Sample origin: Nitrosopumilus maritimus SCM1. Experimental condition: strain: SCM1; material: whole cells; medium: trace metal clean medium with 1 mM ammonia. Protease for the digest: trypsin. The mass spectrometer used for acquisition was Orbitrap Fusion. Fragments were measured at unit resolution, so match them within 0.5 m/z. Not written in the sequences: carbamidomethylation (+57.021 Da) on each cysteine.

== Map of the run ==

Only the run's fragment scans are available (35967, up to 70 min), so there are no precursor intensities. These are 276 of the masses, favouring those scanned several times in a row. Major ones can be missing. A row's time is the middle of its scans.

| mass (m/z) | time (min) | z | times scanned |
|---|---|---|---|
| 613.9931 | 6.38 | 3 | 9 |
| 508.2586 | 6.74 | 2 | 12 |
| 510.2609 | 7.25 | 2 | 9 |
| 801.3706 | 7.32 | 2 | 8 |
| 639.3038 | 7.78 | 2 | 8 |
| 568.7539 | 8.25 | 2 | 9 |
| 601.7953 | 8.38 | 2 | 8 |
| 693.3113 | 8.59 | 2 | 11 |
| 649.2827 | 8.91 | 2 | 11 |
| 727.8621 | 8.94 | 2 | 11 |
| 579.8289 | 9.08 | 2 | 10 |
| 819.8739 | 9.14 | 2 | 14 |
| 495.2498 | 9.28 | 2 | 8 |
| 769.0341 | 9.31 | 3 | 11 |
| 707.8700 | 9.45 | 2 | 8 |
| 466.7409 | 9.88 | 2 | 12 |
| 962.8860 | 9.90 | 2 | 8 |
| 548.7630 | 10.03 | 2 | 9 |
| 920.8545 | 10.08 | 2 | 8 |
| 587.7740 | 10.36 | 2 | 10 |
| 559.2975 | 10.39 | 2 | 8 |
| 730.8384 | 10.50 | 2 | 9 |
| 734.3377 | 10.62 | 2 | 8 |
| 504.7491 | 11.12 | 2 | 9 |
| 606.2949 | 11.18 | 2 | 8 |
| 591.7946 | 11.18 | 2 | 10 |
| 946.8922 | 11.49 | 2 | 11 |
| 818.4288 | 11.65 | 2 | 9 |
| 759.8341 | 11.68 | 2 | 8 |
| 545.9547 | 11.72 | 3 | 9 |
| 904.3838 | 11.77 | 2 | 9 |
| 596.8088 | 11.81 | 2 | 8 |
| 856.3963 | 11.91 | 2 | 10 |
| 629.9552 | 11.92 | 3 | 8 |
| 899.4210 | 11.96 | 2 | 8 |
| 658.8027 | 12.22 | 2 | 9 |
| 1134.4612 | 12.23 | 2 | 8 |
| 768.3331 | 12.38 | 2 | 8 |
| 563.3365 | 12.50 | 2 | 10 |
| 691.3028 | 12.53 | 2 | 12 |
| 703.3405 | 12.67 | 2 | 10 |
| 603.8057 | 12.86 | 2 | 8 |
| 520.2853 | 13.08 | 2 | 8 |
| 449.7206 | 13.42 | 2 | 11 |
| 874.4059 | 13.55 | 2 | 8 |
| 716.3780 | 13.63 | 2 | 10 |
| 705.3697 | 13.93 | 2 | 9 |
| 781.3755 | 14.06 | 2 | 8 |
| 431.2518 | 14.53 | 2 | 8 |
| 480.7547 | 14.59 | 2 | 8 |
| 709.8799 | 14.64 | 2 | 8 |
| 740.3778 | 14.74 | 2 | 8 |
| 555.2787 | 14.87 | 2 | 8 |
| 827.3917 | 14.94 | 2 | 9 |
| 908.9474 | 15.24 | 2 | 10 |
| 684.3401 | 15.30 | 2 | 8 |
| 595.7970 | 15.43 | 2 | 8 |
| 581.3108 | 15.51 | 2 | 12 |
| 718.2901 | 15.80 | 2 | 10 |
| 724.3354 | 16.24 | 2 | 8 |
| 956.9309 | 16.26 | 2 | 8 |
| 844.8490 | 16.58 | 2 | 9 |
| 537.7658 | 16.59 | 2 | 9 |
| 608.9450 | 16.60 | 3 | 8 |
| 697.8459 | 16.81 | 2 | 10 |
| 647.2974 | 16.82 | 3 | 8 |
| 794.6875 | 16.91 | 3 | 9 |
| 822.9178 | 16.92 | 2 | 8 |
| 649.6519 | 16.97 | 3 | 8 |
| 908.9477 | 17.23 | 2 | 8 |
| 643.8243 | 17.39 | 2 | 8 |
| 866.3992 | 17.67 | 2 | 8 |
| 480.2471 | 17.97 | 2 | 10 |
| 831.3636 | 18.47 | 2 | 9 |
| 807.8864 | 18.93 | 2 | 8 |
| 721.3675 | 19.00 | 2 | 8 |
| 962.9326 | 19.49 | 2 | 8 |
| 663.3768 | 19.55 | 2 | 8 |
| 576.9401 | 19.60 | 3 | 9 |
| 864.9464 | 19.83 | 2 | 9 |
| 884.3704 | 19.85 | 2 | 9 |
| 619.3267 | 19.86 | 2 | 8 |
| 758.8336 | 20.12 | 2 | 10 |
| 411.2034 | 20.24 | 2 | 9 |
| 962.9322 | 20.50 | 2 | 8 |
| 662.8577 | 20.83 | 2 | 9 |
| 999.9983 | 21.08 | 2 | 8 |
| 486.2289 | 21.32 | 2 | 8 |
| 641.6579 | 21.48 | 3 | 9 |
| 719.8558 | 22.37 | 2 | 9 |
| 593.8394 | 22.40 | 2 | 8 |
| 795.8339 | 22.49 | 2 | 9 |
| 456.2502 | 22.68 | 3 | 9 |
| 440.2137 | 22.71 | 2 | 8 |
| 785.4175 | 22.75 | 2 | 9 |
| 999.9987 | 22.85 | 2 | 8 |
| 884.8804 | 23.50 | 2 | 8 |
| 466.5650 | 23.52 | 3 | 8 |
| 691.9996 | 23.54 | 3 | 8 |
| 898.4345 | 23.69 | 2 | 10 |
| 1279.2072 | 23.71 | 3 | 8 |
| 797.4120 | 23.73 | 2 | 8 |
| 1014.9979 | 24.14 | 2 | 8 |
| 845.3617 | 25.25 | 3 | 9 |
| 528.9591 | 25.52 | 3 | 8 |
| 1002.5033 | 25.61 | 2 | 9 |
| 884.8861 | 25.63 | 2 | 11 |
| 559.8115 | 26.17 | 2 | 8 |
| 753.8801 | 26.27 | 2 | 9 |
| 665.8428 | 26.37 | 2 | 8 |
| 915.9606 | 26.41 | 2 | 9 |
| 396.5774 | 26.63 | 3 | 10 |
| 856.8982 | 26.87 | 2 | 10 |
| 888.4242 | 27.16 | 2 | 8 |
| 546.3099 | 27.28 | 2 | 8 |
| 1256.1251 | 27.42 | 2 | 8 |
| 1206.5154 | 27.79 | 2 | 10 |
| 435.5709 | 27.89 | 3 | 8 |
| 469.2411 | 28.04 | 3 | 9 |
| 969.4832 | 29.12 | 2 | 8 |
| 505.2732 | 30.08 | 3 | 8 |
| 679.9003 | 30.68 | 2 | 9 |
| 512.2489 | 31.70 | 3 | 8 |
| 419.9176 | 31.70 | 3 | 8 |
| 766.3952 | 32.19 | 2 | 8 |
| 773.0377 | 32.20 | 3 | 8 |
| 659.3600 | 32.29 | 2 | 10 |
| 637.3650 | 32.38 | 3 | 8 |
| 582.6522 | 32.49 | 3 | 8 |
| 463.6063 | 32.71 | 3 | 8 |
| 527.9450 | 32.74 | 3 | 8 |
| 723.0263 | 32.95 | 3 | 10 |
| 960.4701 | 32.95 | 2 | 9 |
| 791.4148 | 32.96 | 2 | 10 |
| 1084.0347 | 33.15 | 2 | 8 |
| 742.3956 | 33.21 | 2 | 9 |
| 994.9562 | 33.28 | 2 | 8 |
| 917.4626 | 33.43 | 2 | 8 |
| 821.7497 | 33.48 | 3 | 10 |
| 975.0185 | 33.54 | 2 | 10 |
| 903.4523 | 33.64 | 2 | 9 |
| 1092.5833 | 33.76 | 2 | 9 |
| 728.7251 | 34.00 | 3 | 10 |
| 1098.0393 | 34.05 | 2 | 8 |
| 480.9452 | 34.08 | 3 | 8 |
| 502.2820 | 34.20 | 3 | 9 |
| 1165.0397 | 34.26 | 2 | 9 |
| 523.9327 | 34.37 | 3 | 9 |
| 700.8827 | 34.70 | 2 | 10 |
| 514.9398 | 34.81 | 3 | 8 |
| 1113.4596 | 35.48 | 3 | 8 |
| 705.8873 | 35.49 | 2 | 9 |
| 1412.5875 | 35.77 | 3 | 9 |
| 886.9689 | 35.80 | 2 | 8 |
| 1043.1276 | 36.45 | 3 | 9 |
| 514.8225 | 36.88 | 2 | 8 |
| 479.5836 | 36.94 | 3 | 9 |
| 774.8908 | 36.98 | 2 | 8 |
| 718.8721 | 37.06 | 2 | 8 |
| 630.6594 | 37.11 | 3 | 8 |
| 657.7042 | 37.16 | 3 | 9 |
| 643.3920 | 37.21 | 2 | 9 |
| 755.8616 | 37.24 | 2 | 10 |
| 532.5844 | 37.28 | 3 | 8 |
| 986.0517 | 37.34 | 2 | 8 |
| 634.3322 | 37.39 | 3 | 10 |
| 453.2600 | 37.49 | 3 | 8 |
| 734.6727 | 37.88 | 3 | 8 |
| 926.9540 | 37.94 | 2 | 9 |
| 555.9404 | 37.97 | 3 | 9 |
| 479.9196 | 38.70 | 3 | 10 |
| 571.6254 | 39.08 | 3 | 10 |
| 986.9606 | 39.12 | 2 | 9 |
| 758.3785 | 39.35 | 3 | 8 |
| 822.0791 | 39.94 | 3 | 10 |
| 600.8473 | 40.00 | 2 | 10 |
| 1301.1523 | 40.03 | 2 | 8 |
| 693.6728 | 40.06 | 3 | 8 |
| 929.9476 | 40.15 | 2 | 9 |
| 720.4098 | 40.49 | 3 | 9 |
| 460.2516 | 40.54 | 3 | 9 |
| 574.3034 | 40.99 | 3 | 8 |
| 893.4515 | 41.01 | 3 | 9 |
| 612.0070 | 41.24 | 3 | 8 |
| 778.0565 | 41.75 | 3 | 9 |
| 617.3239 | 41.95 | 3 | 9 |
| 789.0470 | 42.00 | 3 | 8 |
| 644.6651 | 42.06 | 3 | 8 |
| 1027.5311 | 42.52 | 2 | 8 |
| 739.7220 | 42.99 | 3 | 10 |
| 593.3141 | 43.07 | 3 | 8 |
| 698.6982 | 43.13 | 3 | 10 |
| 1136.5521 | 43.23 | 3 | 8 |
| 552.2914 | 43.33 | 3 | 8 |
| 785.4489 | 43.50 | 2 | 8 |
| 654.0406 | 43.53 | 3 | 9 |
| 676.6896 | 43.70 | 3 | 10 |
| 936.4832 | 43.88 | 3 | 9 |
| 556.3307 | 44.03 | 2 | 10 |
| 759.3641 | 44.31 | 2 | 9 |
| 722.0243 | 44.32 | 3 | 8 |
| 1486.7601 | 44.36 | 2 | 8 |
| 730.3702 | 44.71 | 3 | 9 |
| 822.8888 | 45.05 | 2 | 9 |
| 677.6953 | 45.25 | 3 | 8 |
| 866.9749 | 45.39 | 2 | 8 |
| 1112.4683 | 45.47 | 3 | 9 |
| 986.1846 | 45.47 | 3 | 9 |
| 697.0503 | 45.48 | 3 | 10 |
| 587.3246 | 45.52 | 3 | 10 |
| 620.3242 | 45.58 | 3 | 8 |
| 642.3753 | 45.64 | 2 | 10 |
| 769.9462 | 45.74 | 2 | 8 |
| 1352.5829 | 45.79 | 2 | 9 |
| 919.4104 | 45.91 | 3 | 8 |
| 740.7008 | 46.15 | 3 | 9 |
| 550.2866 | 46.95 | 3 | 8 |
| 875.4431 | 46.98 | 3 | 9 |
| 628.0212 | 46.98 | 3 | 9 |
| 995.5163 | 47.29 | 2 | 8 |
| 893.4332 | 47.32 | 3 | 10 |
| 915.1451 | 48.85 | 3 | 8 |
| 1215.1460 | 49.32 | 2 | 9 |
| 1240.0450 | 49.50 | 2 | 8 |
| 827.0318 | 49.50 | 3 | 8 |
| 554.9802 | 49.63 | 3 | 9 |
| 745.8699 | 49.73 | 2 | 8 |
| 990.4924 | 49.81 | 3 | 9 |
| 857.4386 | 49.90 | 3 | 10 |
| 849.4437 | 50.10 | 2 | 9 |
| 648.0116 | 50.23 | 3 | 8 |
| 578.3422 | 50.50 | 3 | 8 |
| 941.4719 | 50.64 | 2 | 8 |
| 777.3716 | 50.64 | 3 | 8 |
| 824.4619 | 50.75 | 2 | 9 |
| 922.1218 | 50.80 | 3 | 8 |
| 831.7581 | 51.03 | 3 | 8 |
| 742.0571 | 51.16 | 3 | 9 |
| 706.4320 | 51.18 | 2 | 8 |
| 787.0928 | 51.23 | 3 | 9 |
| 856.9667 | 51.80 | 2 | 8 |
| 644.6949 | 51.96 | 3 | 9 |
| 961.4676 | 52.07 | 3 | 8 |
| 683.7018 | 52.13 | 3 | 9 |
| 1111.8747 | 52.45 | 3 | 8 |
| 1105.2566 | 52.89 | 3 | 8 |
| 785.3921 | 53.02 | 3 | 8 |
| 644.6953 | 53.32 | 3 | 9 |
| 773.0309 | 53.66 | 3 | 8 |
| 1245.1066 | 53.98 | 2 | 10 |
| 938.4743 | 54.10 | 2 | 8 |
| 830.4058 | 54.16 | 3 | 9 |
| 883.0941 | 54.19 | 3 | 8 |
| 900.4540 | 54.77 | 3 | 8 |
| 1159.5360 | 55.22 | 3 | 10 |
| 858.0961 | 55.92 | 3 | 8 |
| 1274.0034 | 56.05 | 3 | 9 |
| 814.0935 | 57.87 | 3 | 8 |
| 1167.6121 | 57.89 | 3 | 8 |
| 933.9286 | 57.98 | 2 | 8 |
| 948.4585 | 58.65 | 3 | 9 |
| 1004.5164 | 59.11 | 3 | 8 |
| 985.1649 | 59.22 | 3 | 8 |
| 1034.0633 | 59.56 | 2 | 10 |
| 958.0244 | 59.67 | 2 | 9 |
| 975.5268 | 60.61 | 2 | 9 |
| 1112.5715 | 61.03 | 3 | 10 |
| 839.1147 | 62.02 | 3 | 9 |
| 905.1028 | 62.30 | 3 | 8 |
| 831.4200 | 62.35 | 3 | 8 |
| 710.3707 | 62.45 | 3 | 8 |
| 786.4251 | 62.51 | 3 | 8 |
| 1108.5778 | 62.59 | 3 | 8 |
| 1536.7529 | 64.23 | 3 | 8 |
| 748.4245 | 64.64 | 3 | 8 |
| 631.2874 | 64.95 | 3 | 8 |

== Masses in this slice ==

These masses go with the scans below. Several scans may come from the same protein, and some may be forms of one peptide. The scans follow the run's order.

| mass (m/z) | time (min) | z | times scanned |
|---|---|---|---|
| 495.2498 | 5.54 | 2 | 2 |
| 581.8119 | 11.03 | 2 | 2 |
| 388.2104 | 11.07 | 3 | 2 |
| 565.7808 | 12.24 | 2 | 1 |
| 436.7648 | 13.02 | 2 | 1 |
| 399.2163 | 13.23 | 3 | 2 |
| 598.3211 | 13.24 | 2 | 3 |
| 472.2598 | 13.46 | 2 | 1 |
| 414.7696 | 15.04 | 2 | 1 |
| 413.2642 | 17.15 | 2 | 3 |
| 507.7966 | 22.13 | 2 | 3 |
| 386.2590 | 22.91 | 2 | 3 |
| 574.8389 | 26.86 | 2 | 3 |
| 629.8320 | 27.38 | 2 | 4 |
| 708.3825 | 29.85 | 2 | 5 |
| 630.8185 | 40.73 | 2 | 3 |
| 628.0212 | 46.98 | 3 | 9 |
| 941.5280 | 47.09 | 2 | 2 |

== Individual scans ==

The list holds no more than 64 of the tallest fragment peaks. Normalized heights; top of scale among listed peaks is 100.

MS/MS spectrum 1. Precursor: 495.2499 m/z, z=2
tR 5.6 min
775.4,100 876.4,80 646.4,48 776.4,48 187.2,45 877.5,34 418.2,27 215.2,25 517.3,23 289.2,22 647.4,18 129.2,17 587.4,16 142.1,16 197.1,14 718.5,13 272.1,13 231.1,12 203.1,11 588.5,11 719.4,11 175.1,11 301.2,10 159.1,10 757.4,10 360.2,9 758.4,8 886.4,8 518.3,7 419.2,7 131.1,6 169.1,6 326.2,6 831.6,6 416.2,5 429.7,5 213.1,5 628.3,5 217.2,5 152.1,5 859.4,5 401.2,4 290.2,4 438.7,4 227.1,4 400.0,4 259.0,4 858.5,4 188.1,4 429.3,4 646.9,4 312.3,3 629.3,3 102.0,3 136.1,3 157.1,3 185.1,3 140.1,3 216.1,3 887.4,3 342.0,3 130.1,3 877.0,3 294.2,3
Fragment matches: 175.1 -> y1 | 289.2 -> y2 | 418.2 -> y3 | 517.3 -> y4 | 646.4 -> y5 | 775.4 -> y6 | 876.4 -> y7 | 438.7 -> y7²⁺ | 215.2 -> b2 | 157.1 -> y1-H2O | 272.1 -> y2-NH3 | 401.2 -> y3-NH3 | 628.3 -> y5-H2O | 757.4 -> y6-H2O | 858.5 -> y7-H2O | 859.4 -> y7-NH3 | 197.1 -> b2-H2O | 326.2 -> b3-H2O | 187.2 -> a2 | 419.2 -> y3 13C | 518.3 -> y4 13C | 776.4 -> y6 13C
Putative peptide: ITEEVENR (prob. 99%)

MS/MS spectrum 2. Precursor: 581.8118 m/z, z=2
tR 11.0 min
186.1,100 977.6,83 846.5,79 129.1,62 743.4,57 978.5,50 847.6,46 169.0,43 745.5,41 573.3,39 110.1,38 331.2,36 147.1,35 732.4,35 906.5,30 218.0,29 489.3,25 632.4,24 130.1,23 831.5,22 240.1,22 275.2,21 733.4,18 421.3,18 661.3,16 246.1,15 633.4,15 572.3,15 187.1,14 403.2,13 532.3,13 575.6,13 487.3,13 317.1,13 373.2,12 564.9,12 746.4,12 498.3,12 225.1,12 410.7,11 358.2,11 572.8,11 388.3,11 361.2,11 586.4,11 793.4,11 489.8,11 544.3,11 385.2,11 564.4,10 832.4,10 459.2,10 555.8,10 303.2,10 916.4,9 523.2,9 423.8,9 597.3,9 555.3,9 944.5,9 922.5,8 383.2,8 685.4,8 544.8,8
Fragment matches: 147.1 -> y1 | 275.2 -> y2 | 388.3 -> y3 | 632.4 -> y5 | 745.5 -> y6 | 373.2 -> y6²⁺ | 846.5 -> y7 | 423.8 -> y7²⁺ | 977.6 -> y8 | 489.3 -> y8²⁺ | 186.1 -> b2 | 317.1 -> b3 | 129.1 -> y1-H2O | 169.0 -> b2-NH3 | 573.3 -> prec-H2O²⁺ | 746.4 -> y6 13C | 847.6 -> y7 13C | 978.5 -> y8 13C
Putative peptide: GQMTIDEIKK (prob. 99%)

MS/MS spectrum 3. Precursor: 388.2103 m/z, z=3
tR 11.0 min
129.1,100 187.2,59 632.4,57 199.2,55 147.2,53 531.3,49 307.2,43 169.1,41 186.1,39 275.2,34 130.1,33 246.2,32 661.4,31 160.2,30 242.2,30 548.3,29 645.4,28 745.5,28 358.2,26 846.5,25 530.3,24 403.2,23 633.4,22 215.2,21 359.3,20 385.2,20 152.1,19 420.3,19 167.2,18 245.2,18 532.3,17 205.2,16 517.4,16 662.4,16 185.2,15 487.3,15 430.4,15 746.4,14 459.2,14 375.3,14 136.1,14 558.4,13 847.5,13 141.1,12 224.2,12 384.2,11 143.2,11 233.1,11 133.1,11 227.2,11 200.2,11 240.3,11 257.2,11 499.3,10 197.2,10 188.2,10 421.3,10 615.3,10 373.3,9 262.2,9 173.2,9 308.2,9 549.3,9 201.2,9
Same neutral mass as scan 2, at another charge and at about the same time. The peaks in common include scan 2's b2, y1, y2, y5, y6, y6²⁺ and y7.
Fragment matches: 147.2 -> y1 | 275.2 -> y2 | 517.4 -> y4 | 632.4 -> y5 | 745.5 -> y6 | 373.3 -> y6²⁺ | 846.5 -> y7 | 186.1 -> b2 | 531.3 -> b5 | 129.1 -> y1-H2O | 499.3 -> y4-H2O | 169.1 -> b2-NH3 | 257.2 -> y2-H2O or b5-H2O²⁺ | 532.3 -> b5 13C | 633.4 -> y5 13C | 746.4 -> y6 13C | 847.5 -> y7 13C
Putative peptide: GQMTIDEIKK (prob. 99%)

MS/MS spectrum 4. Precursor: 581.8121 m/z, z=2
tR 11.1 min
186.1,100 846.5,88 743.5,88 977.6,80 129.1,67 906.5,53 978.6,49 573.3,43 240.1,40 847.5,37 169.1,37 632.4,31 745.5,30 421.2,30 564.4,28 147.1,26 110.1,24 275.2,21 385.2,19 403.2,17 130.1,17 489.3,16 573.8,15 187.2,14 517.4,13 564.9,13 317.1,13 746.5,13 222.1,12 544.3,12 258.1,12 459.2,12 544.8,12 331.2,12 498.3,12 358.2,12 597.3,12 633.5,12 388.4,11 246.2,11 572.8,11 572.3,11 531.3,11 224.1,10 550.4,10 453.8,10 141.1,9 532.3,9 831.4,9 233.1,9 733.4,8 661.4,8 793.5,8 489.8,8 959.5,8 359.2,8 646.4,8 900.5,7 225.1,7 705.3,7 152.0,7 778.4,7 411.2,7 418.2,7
Same neutral mass as scan 3, in a different charge state and at about the same time. Recurring here: that scan's b2, b5, y1, y2, y4, y5, y6 and y7.
Fragment matches: 147.1 -> y1 | 275.2 -> y2 | 388.4 -> y3 | 517.4 -> y4 | 632.4 -> y5 | 745.5 -> y6 | 846.5 -> y7 | 977.6 -> y8 | 489.3 -> y8²⁺ | 186.1 -> b2 | 317.1 -> b3 | 418.2 -> b4 | 531.3 -> b5 | 646.4 -> b6 | 129.1 -> y1-H2O | 959.5 -> y8-H2O | 169.1 -> b2-NH3 | 573.3 -> prec-H2O²⁺ | 633.5 -> y5 13C | 746.5 -> y6 13C | 847.5 -> y7 13C | 978.6 -> y8 13C
Putative peptide: GQMTIDEIKK (prob. 99%)

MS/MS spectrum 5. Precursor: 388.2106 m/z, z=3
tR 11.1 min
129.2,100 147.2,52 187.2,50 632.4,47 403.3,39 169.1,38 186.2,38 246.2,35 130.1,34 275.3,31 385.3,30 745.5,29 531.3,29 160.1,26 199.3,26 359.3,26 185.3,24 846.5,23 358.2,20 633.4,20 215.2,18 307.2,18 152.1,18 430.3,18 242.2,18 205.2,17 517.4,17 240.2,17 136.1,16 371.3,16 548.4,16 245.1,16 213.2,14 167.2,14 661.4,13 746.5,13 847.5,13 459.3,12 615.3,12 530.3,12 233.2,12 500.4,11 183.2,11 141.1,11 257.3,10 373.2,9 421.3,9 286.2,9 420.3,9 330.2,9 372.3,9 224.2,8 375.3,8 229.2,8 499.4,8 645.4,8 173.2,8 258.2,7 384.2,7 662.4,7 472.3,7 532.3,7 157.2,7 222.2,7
Same neutral mass as scan 4, at another charge and at about the same time. Shared peaks include that scan's b2, b5, y1, y2, y4, y5, y6 and y7.
Fragment matches: 147.2 -> y1 | 275.3 -> y2 | 517.4 -> y4 | 632.4 -> y5 | 745.5 -> y6 | 373.2 -> y6²⁺ | 846.5 -> y7 | 186.2 -> b2 | 531.3 -> b5 | 129.2 -> y1-H2O | 371.3 -> y3-NH3 | 499.4 -> y4-H2O | 615.3 -> y5-NH3 | 169.1 -> b2-NH3 | 257.3 -> y2-H2O or b5-H2O²⁺ | 532.3 -> b5 13C | 633.4 -> y5 13C | 746.5 -> y6 13C | 847.5 -> y7 13C
Putative peptide: GQMTIDEIKK (prob. 99%)

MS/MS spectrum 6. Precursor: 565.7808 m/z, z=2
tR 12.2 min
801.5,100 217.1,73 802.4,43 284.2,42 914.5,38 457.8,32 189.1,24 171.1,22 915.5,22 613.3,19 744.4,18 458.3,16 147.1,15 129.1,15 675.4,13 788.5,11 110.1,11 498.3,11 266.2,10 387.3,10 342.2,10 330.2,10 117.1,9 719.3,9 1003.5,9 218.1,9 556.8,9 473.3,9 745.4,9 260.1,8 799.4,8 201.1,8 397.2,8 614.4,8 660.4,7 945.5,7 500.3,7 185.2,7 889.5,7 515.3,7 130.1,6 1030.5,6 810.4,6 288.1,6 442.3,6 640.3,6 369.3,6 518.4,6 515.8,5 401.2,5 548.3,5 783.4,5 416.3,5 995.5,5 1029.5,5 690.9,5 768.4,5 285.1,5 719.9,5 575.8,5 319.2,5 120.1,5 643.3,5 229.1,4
Fragment matches: 147.1 -> y1 | 284.2 -> y2 | 397.2 -> y3 | 498.3 -> y4 | 613.3 -> y5 | 744.4 -> y6 | 801.5 -> y7 | 401.2 -> y7²⁺ | 914.5 -> y8 | 457.8 -> y8²⁺ | 1029.5 -> y9 | 515.3 -> y9²⁺ | 217.1 -> b2 | 330.2 -> b3 | 387.3 -> b4 | 518.4 -> b5 | 129.1 -> y1-H2O | 266.2 -> y2-H2O | 783.4 -> y7-H2O | 369.3 -> b4-H2O | 500.3 -> b5-H2O | 189.1 -> a2 | 556.8 -> prec-H2O²⁺ | 110.1 -> Imm-H | 614.4 -> y5 13C | 745.4 -> y6 13C | 802.4 -> y7 13C | 915.5 -> y8 13C
Putative peptide: TDLGMDTIHK (prob. 99%)

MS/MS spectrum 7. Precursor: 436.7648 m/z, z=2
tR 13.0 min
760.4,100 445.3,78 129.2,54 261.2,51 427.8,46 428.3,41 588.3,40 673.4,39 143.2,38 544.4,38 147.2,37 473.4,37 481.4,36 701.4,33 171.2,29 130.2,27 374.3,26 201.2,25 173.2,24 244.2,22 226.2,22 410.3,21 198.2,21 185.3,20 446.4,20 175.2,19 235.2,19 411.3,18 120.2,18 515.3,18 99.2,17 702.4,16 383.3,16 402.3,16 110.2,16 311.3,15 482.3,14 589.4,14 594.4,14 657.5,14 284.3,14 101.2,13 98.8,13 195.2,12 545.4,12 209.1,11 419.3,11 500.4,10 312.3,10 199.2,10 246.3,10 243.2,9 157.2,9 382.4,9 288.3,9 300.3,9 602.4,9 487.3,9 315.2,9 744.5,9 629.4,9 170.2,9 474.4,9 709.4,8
Fragment matches: 147.2 -> y1 | 261.2 -> y2 | 374.3 -> y3 | 445.3 -> y4 | 544.4 -> y5 | 657.5 -> y6 | 744.5 -> y7 | 129.2 -> y1-H2O | 243.2 -> y2-H2O | 244.2 -> y2-NH3 | 198.2 -> b2-H2O | 311.3 -> b3-H2O | 410.3 -> b4-H2O | 481.4 -> b5-H2O | 594.4 -> b6-H2O | 709.4 -> b7-NH3 | 101.2 -> a1 | 427.8 -> prec-H2O²⁺ | 446.4 -> y4 13C | 545.4 -> y5 13C
Putative peptide: QSLVALNK (prob. 99%)

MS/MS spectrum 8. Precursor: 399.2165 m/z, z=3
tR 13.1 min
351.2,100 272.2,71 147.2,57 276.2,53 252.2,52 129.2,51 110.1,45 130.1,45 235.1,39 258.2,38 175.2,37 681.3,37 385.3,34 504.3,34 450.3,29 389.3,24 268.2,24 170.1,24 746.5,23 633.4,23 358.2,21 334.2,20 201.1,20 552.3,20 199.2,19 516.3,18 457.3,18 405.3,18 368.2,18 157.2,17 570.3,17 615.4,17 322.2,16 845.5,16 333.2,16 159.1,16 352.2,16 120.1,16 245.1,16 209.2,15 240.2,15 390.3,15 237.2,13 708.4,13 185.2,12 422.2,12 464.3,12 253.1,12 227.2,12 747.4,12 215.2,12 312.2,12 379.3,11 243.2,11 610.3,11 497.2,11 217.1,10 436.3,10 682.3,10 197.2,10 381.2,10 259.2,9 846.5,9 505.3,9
Fragment matches: 147.2 -> y1 | 276.2 -> y2 | 389.3 -> y3 | 504.3 -> y4 | 633.4 -> y5 | 746.5 -> y6 | 845.5 -> y7 | 351.2 -> b3 | 450.3 -> b4 | 129.2 -> y1-H2O | 258.2 -> y2-H2O | 197.2 -> b2-NH3 | 333.2 -> b3-H2O | 334.2 -> b3-NH3 | 516.3 -> b9-H2O²⁺ | 110.1 -> Imm-H | 352.2 -> b3 13C | 505.3 -> y4 13C | 747.4 -> y6 13C | 846.5 -> y7 13C
Putative peptide: VNHVIEDIEK (prob. 99%)

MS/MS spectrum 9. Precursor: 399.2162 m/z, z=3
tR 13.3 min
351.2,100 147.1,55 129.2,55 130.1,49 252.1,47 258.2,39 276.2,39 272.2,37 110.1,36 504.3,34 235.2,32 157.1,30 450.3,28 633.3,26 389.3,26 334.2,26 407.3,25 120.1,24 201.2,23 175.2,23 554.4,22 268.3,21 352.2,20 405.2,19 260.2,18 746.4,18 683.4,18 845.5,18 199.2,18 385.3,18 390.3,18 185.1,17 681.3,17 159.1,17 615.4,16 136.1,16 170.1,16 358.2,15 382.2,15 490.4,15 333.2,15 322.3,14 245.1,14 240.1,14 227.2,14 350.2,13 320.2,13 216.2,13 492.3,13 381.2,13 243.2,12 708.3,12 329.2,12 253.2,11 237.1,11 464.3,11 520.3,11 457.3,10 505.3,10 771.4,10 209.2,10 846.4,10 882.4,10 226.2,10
Same precursor as scan 8 and at about the same time. Shared peaks include scan 8's b4, y1, y2, y3, y4, y5, y6 and y7.
Fragment matches: 147.1 -> y1 | 276.2 -> y2 | 389.3 -> y3 | 504.3 -> y4 | 633.3 -> y5 | 746.4 -> y6 | 845.5 -> y7 | 492.3 -> y8²⁺ | 351.2 -> b3 | 450.3 -> b4 | 129.2 -> y1-H2O | 258.2 -> y2-H2O | 333.2 -> b3-H2O | 334.2 -> b3-NH3 | 110.1 -> Imm-H | 352.2 -> b3 13C | 505.3 -> y4 13C | 846.4 -> y7 13C
Putative peptide: VNHVIEDIEK (prob. 99%)

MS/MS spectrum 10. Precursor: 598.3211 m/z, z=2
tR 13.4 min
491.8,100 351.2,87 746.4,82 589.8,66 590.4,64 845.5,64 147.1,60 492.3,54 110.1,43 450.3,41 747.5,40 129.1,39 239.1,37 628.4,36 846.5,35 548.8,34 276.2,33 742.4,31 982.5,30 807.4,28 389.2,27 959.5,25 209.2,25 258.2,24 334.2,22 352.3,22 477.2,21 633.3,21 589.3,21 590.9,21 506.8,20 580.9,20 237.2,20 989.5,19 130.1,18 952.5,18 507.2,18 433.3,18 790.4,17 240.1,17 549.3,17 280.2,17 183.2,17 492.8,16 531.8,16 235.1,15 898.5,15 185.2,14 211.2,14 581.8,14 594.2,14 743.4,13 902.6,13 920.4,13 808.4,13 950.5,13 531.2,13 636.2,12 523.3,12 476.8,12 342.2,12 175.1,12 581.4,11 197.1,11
The same neutral mass as scan 8, at another charge and at about the same time. Recurring here: that scan's b3, b4, y1, y2, y3, y5, y6 and y7.
Fragment matches: 147.1 -> y1 | 276.2 -> y2 | 389.2 -> y3 | 633.3 -> y5 | 746.4 -> y6 | 845.5 -> y7 | 982.5 -> y8 | 491.8 -> y8²⁺ | 548.8 -> y9²⁺ | 351.2 -> b3 | 450.3 -> b4 | 807.4 -> b7 | 920.4 -> b8 | 129.1 -> y1-H2O | 258.2 -> y2-H2O | 197.1 -> b2-NH3 | 334.2 -> b3-NH3 | 433.3 -> b4-NH3 | 790.4 -> b7-NH3 | 902.6 -> b8-H2O | 589.3 -> prec-H2O²⁺ | 110.1 -> Imm-H | 352.3 -> b3 13C | 747.5 -> y6 13C | 808.4 -> b7 13C | 846.5 -> y7 13C
Putative peptide: VNHVIEDIEK (prob. 99%)

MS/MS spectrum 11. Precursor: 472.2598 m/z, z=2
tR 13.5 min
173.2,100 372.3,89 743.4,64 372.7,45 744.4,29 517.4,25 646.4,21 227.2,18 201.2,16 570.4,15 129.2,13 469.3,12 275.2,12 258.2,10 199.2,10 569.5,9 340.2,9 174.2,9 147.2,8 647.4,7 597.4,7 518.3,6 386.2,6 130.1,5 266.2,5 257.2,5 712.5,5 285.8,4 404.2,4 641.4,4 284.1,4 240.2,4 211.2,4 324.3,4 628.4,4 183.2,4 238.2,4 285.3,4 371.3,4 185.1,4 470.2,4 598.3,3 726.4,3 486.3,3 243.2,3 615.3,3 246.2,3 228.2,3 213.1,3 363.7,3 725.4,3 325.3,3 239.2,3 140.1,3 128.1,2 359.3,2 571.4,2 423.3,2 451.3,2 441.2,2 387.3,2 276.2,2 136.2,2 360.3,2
Fragment matches: 147.2 -> y1 | 275.2 -> y2 | 404.2 -> y3 | 517.4 -> y4 | 646.4 -> y5 | 743.4 -> y6 | 372.3 -> y6²⁺ | 201.2 -> b2 | 129.2 -> y1-H2O | 257.2 -> y2-H2O | 258.2 -> y2-NH3 | 386.2 -> y3-H2O | 628.4 -> y5-H2O | 725.4 -> y6-H2O | 726.4 -> y6-NH3 | 183.2 -> b2-H2O | 173.2 -> a2 | 641.4 -> a6 | 518.3 -> y4 13C | 647.4 -> y5 13C | 744.4 -> y6 13C
Putative peptide: SLPELEQK (prob. 99%)

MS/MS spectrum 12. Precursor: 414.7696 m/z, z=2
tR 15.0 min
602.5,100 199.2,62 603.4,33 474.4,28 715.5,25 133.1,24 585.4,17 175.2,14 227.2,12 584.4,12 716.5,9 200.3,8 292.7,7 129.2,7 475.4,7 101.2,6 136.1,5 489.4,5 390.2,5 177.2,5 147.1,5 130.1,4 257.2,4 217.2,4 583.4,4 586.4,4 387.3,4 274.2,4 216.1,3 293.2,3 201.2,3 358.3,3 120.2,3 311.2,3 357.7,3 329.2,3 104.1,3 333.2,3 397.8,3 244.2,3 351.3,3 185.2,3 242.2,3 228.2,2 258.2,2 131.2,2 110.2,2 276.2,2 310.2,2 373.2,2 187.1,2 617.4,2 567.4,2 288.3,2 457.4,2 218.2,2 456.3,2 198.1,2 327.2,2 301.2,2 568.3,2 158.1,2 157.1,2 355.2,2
Fragment matches: 175.2 -> y1 | 274.2 -> y2 | 387.3 -> y3 | 474.4 -> y4 | 602.5 -> y5 | 715.5 -> y6 | 227.2 -> b2 | 355.2 -> b3 | 157.1 -> y1-H2O | 158.1 -> y1-NH3 | 257.2 -> y2-NH3 | 456.3 -> y4-H2O | 457.4 -> y4-NH3 | 584.4 -> y5-H2O | 585.4 -> y5-NH3 | 199.2 -> a2 | 327.2 -> a3 | 475.4 -> y4 13C | 586.4 -> y5-NH3 13C | 603.4 -> y5 13C | 716.5 -> y6 13C
Putative peptide: IIQSLVR (prob. 99%)

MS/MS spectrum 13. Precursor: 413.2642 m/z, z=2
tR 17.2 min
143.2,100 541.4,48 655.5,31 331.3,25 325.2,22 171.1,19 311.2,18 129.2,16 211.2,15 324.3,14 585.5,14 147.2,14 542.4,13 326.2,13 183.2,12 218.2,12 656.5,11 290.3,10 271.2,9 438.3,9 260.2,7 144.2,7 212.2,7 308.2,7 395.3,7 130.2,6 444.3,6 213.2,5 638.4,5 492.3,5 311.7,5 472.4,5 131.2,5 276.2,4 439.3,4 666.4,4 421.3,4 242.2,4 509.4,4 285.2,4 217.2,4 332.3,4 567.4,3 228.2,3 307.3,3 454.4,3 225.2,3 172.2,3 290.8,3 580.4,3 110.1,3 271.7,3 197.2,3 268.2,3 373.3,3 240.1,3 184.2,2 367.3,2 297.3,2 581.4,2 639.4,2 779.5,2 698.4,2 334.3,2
Fragment matches: 147.2 -> y1 | 218.2 -> y2 | 331.3 -> y3 | 444.3 -> y4 | 541.4 -> y5 | 271.2 -> y5²⁺ | 655.5 -> y6 | 171.1 -> b2 | 285.2 -> b3 | 129.2 -> y1-H2O | 638.4 -> y6-NH3 | 268.2 -> b3-NH3 | 143.2 -> a2 | 542.4 -> y5 13C | 639.4 -> y6-NH3 13C | 656.5 -> y6 13C
Putative peptide: GLNPILAK (prob. 99%)

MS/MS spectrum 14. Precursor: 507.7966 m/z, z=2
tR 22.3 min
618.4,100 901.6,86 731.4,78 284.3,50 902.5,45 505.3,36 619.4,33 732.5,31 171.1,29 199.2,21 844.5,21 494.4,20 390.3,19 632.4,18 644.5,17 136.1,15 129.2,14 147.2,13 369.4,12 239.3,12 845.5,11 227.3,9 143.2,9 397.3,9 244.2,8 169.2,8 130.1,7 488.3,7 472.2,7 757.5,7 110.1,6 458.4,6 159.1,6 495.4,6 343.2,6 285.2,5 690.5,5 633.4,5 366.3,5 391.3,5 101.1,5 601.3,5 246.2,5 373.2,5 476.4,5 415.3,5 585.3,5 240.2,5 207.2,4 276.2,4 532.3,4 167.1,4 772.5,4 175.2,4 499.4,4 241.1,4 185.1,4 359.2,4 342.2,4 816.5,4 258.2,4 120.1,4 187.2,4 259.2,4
Fragment matches: 147.2 -> y1 | 276.2 -> y2 | 390.3 -> y3 | 505.3 -> y4 | 618.4 -> y5 | 731.4 -> y6 | 366.3 -> y6²⁺ | 844.5 -> y7 | 901.6 -> y8 | 171.1 -> b2 | 284.3 -> b3 | 397.3 -> b4 | 129.2 -> y1-H2O | 258.2 -> y2-H2O | 373.2 -> y3-NH3 | 488.3 -> y4-NH3 | 244.2 -> y4-H2O²⁺ | 601.3 -> y5-NH3 | 143.2 -> a2 | 369.4 -> a4 | 391.3 -> y3 13C | 619.4 -> y5 13C | 732.5 -> y6 13C | 845.5 -> y7 13C | 902.5 -> y8 13C
Putative peptide: IGLIIDNEK (prob. 99%)

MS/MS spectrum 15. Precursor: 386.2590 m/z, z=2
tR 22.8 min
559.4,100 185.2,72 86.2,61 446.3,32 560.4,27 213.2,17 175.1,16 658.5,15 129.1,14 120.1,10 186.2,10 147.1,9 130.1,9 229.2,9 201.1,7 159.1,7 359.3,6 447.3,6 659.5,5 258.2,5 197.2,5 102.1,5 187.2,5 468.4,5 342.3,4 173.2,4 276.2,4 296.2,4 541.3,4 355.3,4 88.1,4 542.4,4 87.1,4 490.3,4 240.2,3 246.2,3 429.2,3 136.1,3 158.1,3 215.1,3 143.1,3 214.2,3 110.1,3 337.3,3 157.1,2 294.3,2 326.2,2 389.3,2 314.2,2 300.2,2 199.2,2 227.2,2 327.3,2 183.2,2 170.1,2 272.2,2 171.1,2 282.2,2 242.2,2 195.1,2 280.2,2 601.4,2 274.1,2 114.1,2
Fragment matches: 175.1 -> y1 | 246.2 -> y2 | 359.3 -> y3 | 446.3 -> y4 | 559.4 -> y5 | 658.5 -> y6 | 213.2 -> b2 | 326.2 -> b3 | 157.1 -> y1-H2O | 158.1 -> y1-NH3 | 229.2 -> y2-NH3 | 541.3 -> y5-H2O | 185.2 -> a2 | 447.3 -> y4 13C | 560.4 -> y5 13C | 659.5 -> y6 13C
Putative peptide: LVLSLAR (prob. 99%)

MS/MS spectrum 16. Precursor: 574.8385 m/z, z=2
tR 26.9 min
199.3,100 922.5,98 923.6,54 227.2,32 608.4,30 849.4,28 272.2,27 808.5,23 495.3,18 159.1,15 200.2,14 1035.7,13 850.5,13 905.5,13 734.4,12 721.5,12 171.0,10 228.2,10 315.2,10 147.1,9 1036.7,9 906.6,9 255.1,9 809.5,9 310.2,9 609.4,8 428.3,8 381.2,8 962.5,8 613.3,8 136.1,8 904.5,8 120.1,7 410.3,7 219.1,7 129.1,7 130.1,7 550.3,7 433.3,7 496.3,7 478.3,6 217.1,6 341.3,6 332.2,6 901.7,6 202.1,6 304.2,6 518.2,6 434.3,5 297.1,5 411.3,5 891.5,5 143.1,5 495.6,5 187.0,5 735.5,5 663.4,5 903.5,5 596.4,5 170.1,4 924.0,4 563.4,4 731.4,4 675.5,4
Fragment matches: 147.1 -> y1 | 310.2 -> y2 | 381.2 -> y3 | 495.3 -> y4 | 608.4 -> y5 | 721.5 -> y6 | 808.5 -> y7 | 922.5 -> y8 | 1035.7 -> y9 | 227.2 -> b2 | 341.3 -> b3 | 428.3 -> b4 | 129.1 -> y1-H2O | 478.3 -> y4-NH3 | 904.5 -> y8-H2O | 905.5 -> y8-NH3 | 410.3 -> b4-H2O | 199.3 -> a2 | 136.1 -> Imm-Y | 609.4 -> y5 13C | 809.5 -> y7 13C | 906.6 -> y8-NH3 13C | 923.6 -> y8 13C | 1036.7 -> y9 13C
Putative peptide: IINSIINAYK (prob. 99%)

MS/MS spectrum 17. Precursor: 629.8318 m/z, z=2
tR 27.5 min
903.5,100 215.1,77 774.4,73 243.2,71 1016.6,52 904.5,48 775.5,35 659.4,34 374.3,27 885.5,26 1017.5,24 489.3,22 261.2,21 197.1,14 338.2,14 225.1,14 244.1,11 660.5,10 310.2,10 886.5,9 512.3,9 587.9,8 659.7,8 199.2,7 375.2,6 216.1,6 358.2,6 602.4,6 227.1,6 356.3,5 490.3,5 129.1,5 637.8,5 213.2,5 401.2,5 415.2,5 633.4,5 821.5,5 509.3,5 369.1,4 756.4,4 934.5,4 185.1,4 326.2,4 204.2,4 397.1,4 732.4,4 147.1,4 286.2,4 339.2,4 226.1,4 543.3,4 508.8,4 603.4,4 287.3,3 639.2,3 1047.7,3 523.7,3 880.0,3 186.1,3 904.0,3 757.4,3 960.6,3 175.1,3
Fragment matches: 147.1 -> y1 | 204.2 -> y2 | 261.2 -> y3 | 374.3 -> y4 | 489.3 -> y5 | 602.4 -> y6 | 659.4 -> y7 | 774.4 -> y8 | 903.5 -> y9 | 1016.6 -> y10 | 508.8 -> y10²⁺ | 243.2 -> b2 | 885.5 -> b8 | 129.1 -> y1-H2O | 756.4 -> y8-H2O | 225.1 -> b2-H2O | 338.2 -> b3-H2O | 639.2 -> b6-H2O | 215.1 -> a2 | 375.2 -> y4 13C | 490.3 -> y5 13C | 775.5 -> y8 13C | 886.5 -> b8 13C | 1017.5 -> y10 13C
Putative peptide: ELIEDGIDLGGK (prob. 99%)

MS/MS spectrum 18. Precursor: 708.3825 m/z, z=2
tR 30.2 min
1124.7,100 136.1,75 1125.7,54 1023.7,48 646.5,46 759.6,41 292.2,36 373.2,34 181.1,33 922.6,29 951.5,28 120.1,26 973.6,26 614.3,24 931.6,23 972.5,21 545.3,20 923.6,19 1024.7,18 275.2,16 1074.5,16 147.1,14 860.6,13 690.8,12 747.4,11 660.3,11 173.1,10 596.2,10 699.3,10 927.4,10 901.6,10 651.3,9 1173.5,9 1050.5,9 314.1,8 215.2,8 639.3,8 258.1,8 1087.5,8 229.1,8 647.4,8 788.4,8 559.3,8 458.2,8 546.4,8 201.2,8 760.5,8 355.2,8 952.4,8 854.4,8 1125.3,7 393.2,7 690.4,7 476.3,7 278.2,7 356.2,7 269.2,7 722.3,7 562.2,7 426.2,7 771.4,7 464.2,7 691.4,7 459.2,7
Fragment matches: 545.3 -> y5 | 646.5 -> y6 | 759.6 -> y7 | 922.6 -> y8 | 1023.7 -> y9 | 1124.7 -> y10 | 292.2 -> b2 | 393.2 -> b3 | 275.2 -> b2-NH3 | 476.3 -> b4-H2O | 639.3 -> b5-H2O | 854.4 -> b7-NH3 | 699.3 -> prec-H2O²⁺ | 546.4 -> y5 13C | 647.4 -> y6 13C | 760.5 -> y7 13C | 923.6 -> y8 13C | 1024.7 -> y9 13C
Putative peptide: YQTTYLTGSLIR (prob. 99%)

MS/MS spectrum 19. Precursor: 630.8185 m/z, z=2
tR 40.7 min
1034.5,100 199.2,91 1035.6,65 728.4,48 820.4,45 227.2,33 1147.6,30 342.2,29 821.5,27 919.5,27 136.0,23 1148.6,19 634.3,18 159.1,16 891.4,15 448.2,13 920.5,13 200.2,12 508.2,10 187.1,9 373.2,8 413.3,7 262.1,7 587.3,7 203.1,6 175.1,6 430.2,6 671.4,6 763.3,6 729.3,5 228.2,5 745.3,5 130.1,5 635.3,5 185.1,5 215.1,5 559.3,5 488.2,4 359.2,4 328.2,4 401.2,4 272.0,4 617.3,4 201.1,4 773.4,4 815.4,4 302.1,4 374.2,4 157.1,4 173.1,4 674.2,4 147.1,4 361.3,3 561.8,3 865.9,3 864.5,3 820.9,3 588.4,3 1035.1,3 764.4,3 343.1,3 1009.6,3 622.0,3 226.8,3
Fragment matches: 147.1 -> y1 | 262.1 -> y2 | 448.2 -> y3 | 634.3 -> y4 | 763.3 -> y5 | 820.4 -> y6 | 919.5 -> y7 | 1034.5 -> y8 | 1147.6 -> y9 | 227.2 -> b2 | 342.2 -> b3 | 130.1 -> y1-NH3 | 430.2 -> y3-H2O | 617.3 -> y4-NH3 | 745.3 -> y5-H2O | 373.2 -> y5-H2O²⁺ | 199.2 -> a2 | 413.3 -> a4 | 159.1 -> Imm-W | 635.3 -> y4 13C | 764.4 -> y5 13C | 920.5 -> y7 13C | 1148.6 -> y9 13C
Putative peptide: ILDVGEWWDK (prob. 99%)

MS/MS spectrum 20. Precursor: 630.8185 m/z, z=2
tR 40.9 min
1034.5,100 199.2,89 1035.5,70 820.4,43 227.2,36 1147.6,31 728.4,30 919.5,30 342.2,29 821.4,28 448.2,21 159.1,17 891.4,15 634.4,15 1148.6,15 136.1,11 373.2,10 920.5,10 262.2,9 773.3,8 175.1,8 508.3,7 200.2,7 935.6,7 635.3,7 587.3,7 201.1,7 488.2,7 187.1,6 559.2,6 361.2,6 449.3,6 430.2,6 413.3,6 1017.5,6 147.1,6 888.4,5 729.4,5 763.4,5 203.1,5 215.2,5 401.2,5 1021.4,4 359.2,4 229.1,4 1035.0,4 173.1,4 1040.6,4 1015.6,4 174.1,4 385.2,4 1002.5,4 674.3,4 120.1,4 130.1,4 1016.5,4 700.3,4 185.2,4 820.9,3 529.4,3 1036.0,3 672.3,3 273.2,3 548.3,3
Same precursor as scan 19 and at about the same time. The peaks in common include that scan's y2, y3, y4, y5, y6, y7, y8 and y9.
Fragment matches: 147.1 -> y1 | 262.2 -> y2 | 448.2 -> y3 | 634.4 -> y4 | 763.4 -> y5 | 820.4 -> y6 | 919.5 -> y7 | 1034.5 -> y8 | 1147.6 -> y9 | 227.2 -> b2 | 342.2 -> b3 | 130.1 -> y1-NH3 | 430.2 -> y3-H2O | 373.2 -> y5-H2O²⁺ | 1017.5 -> y8-NH3 | 199.2 -> a2 | 413.3 -> a4 | 159.1 -> Imm-W | 449.3 -> y3 13C | 635.3 -> y4 13C | 920.5 -> y7 13C | 1148.6 -> y9 13C
Putative peptide: ILDVGEWWDK (prob. 99%)

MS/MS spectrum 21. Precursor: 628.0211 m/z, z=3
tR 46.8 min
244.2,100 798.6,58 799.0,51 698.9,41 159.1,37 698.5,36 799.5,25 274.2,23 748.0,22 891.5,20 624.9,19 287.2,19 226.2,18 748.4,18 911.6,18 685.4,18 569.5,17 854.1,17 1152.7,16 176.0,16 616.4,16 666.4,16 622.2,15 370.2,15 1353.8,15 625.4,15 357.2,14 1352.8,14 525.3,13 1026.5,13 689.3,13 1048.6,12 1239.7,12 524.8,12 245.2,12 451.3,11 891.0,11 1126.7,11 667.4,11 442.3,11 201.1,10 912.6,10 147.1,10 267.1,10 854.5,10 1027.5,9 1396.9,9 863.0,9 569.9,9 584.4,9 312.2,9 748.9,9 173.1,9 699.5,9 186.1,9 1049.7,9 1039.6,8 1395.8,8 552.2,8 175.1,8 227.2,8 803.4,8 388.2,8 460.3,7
Fragment matches: 147.1 -> y1 | 244.2 -> y2 | 357.2 -> y3 | 584.4 -> y5 | 685.4 -> y6 | 798.6 -> y7 | 911.6 -> y8 | 1048.6 -> y9 | 524.8 -> y9²⁺ | 624.9 -> y11²⁺ | 1395.8 -> y12 | 698.9 -> y12²⁺ | 748.0 -> y13²⁺ | 891.0 -> y16²⁺ | 159.1 -> b2 | 287.2 -> b3 | 388.2 -> b4 | 226.2 -> y2-H2O | 370.2 -> b4-H2O | 622.2 -> prec-H2O³⁺ | 912.6 -> y8 13C | 1049.7 -> y9 13C
Putative peptide: TGQTVFAEHLLTNILPK (prob. 99%)

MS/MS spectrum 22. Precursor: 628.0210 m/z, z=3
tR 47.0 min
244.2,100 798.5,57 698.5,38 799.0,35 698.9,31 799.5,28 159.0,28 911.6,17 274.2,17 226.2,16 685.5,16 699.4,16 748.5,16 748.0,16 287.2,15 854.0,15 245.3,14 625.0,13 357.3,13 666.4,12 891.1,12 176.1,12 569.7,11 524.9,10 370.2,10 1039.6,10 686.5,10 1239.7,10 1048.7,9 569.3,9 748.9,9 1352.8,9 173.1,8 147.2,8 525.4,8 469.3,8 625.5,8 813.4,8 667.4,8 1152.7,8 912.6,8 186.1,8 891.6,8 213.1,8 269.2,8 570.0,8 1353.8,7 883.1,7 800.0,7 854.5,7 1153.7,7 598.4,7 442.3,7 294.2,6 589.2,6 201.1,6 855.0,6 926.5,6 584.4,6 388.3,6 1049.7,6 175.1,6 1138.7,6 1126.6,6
Same precursor as scan 21 and at about the same time. Recurring here: that scan's y7, y8, y9, y9²⁺, y11²⁺, y12²⁺, y13²⁺ and y16²⁺.
Fragment matches: 147.2 -> y1 | 244.2 -> y2 | 357.3 -> y3 | 584.4 -> y5 | 685.5 -> y6 | 798.5 -> y7 | 911.6 -> y8 | 1048.7 -> y9 | 524.9 -> y9²⁺ | 625.0 -> y11²⁺ | 698.5 -> y12²⁺ | 748.0 -> y13²⁺ | 891.1 -> y16²⁺ | 159.0 -> b2 | 287.2 -> b3 | 388.3 -> b4 | 226.2 -> y2-H2O | 269.2 -> b3-H2O | 370.2 -> b4-H2O | 469.3 -> b5-H2O | 912.6 -> y8 13C | 1049.7 -> y9 13C
Putative peptide: TGQTVFAEHLLTNILPK (prob. 99%)

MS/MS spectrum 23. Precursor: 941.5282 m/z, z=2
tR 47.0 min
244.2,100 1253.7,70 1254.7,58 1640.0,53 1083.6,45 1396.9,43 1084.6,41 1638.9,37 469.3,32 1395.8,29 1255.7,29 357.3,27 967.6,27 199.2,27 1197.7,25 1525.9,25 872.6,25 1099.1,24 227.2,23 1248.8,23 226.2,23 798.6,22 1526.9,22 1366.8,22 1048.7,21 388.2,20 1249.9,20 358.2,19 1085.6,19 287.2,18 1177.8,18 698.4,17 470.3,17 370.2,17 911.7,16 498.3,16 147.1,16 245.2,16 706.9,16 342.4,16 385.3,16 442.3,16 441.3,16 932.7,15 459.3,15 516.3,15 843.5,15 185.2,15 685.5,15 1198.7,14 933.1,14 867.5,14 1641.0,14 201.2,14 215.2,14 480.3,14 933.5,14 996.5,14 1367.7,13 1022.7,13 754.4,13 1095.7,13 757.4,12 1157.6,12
Same neutral mass as scan 21, in a different charge state and at about the same time. Recurring here: scan 21's y1, y2, y3, y6, y7, y8, y9 and y12.
Fragment matches: 147.1 -> y1 | 244.2 -> y2 | 357.3 -> y3 | 685.5 -> y6 | 798.6 -> y7 | 911.7 -> y8 | 1048.7 -> y9 | 1177.8 -> y10 | 1248.8 -> y11 | 1395.8 -> y12 | 287.2 -> b3 | 388.2 -> b4 | 1197.7 -> b11 | 706.9 -> b13²⁺ | 1525.9 -> b14 | 1638.9 -> b15 | 226.2 -> y2-H2O | 227.2 -> y2-NH3 | 370.2 -> b4-H2O | 469.3 -> b5-H2O | 459.3 -> a5 | 932.7 -> prec-H2O²⁺ | 1198.7 -> b11 13C | 1249.9 -> y11 13C | 1526.9 -> b14 13C
Putative peptide: TGQTVFAEHLLTNILPK (prob. 99%)

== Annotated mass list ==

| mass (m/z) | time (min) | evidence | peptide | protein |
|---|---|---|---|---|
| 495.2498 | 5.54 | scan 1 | ITEEVENR | Regulatory protein ArsR (A9A646) |
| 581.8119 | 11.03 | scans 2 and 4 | GQMTIDEIKK | mqnD |
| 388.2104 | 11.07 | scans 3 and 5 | GQMTIDEIKK | mqnD |
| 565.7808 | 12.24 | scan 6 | TDLGMDTIHK | mqnD |
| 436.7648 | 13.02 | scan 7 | QSLVALNK | Regulatory protein ArsR (A9A646) |
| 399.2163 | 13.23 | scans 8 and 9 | VNHVIEDIEK | mqnD |
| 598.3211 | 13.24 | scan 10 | VNHVIEDIEK | mqnD |
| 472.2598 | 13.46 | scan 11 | SLPELEQK | Regulatory protein ArsR (A9A646) |
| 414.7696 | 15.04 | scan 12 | IIQSLVR | Regulatory protein ArsR (A9A646) |
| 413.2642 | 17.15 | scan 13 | GLNPILAK | Regulatory protein ArsR (A9A646) |
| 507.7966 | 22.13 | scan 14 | IGLIIDNEK | Regulatory protein ArsR (A9A646) |
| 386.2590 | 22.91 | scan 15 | LVLSLAR | Regulatory protein ArsR (A9A646) |
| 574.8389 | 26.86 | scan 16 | IINSIINAYK | Regulatory protein ArsR (A9A646) |
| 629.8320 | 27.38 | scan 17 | ELIEDGIDLGGK | Regulatory protein ArsR (A9A646) |
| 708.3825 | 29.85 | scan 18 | YQTTYLTGSLIR | Regulatory protein ArsR (A9A646) |
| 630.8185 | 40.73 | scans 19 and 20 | ILDVGEWWDK | mqnD |
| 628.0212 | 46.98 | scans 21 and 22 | TGQTVFAEHLLTNILPK | Regulatory protein ArsR (A9A646) |
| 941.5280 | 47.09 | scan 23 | TGQTVFAEHLLTNILPK | Regulatory protein ArsR (A9A646) |

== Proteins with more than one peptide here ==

- Scans 1, 7, 11, 12, 13, 14, 15, 16, 17, 18, 21, 22 and 23: 11 peptides of Regulatory protein ArsR (Nmar_1628, A9A646). These scans cover residues 104-111, 124-130, 160-166, 178-185, 189-200, 250-266, 298-309, 359-366, 399-408, 419-427 and 524-531 of its 723 residues.
- Scans 2, 3, 4, 5, 6, 8, 9, 10, 19 and 20: 4 peptides of 1,4-dihydroxy-6-naphtoate synthase (mqnD, A9A4F3). These scans cover residues 32-41, 88-97, 160-169 and 185-194 of its 275 residues.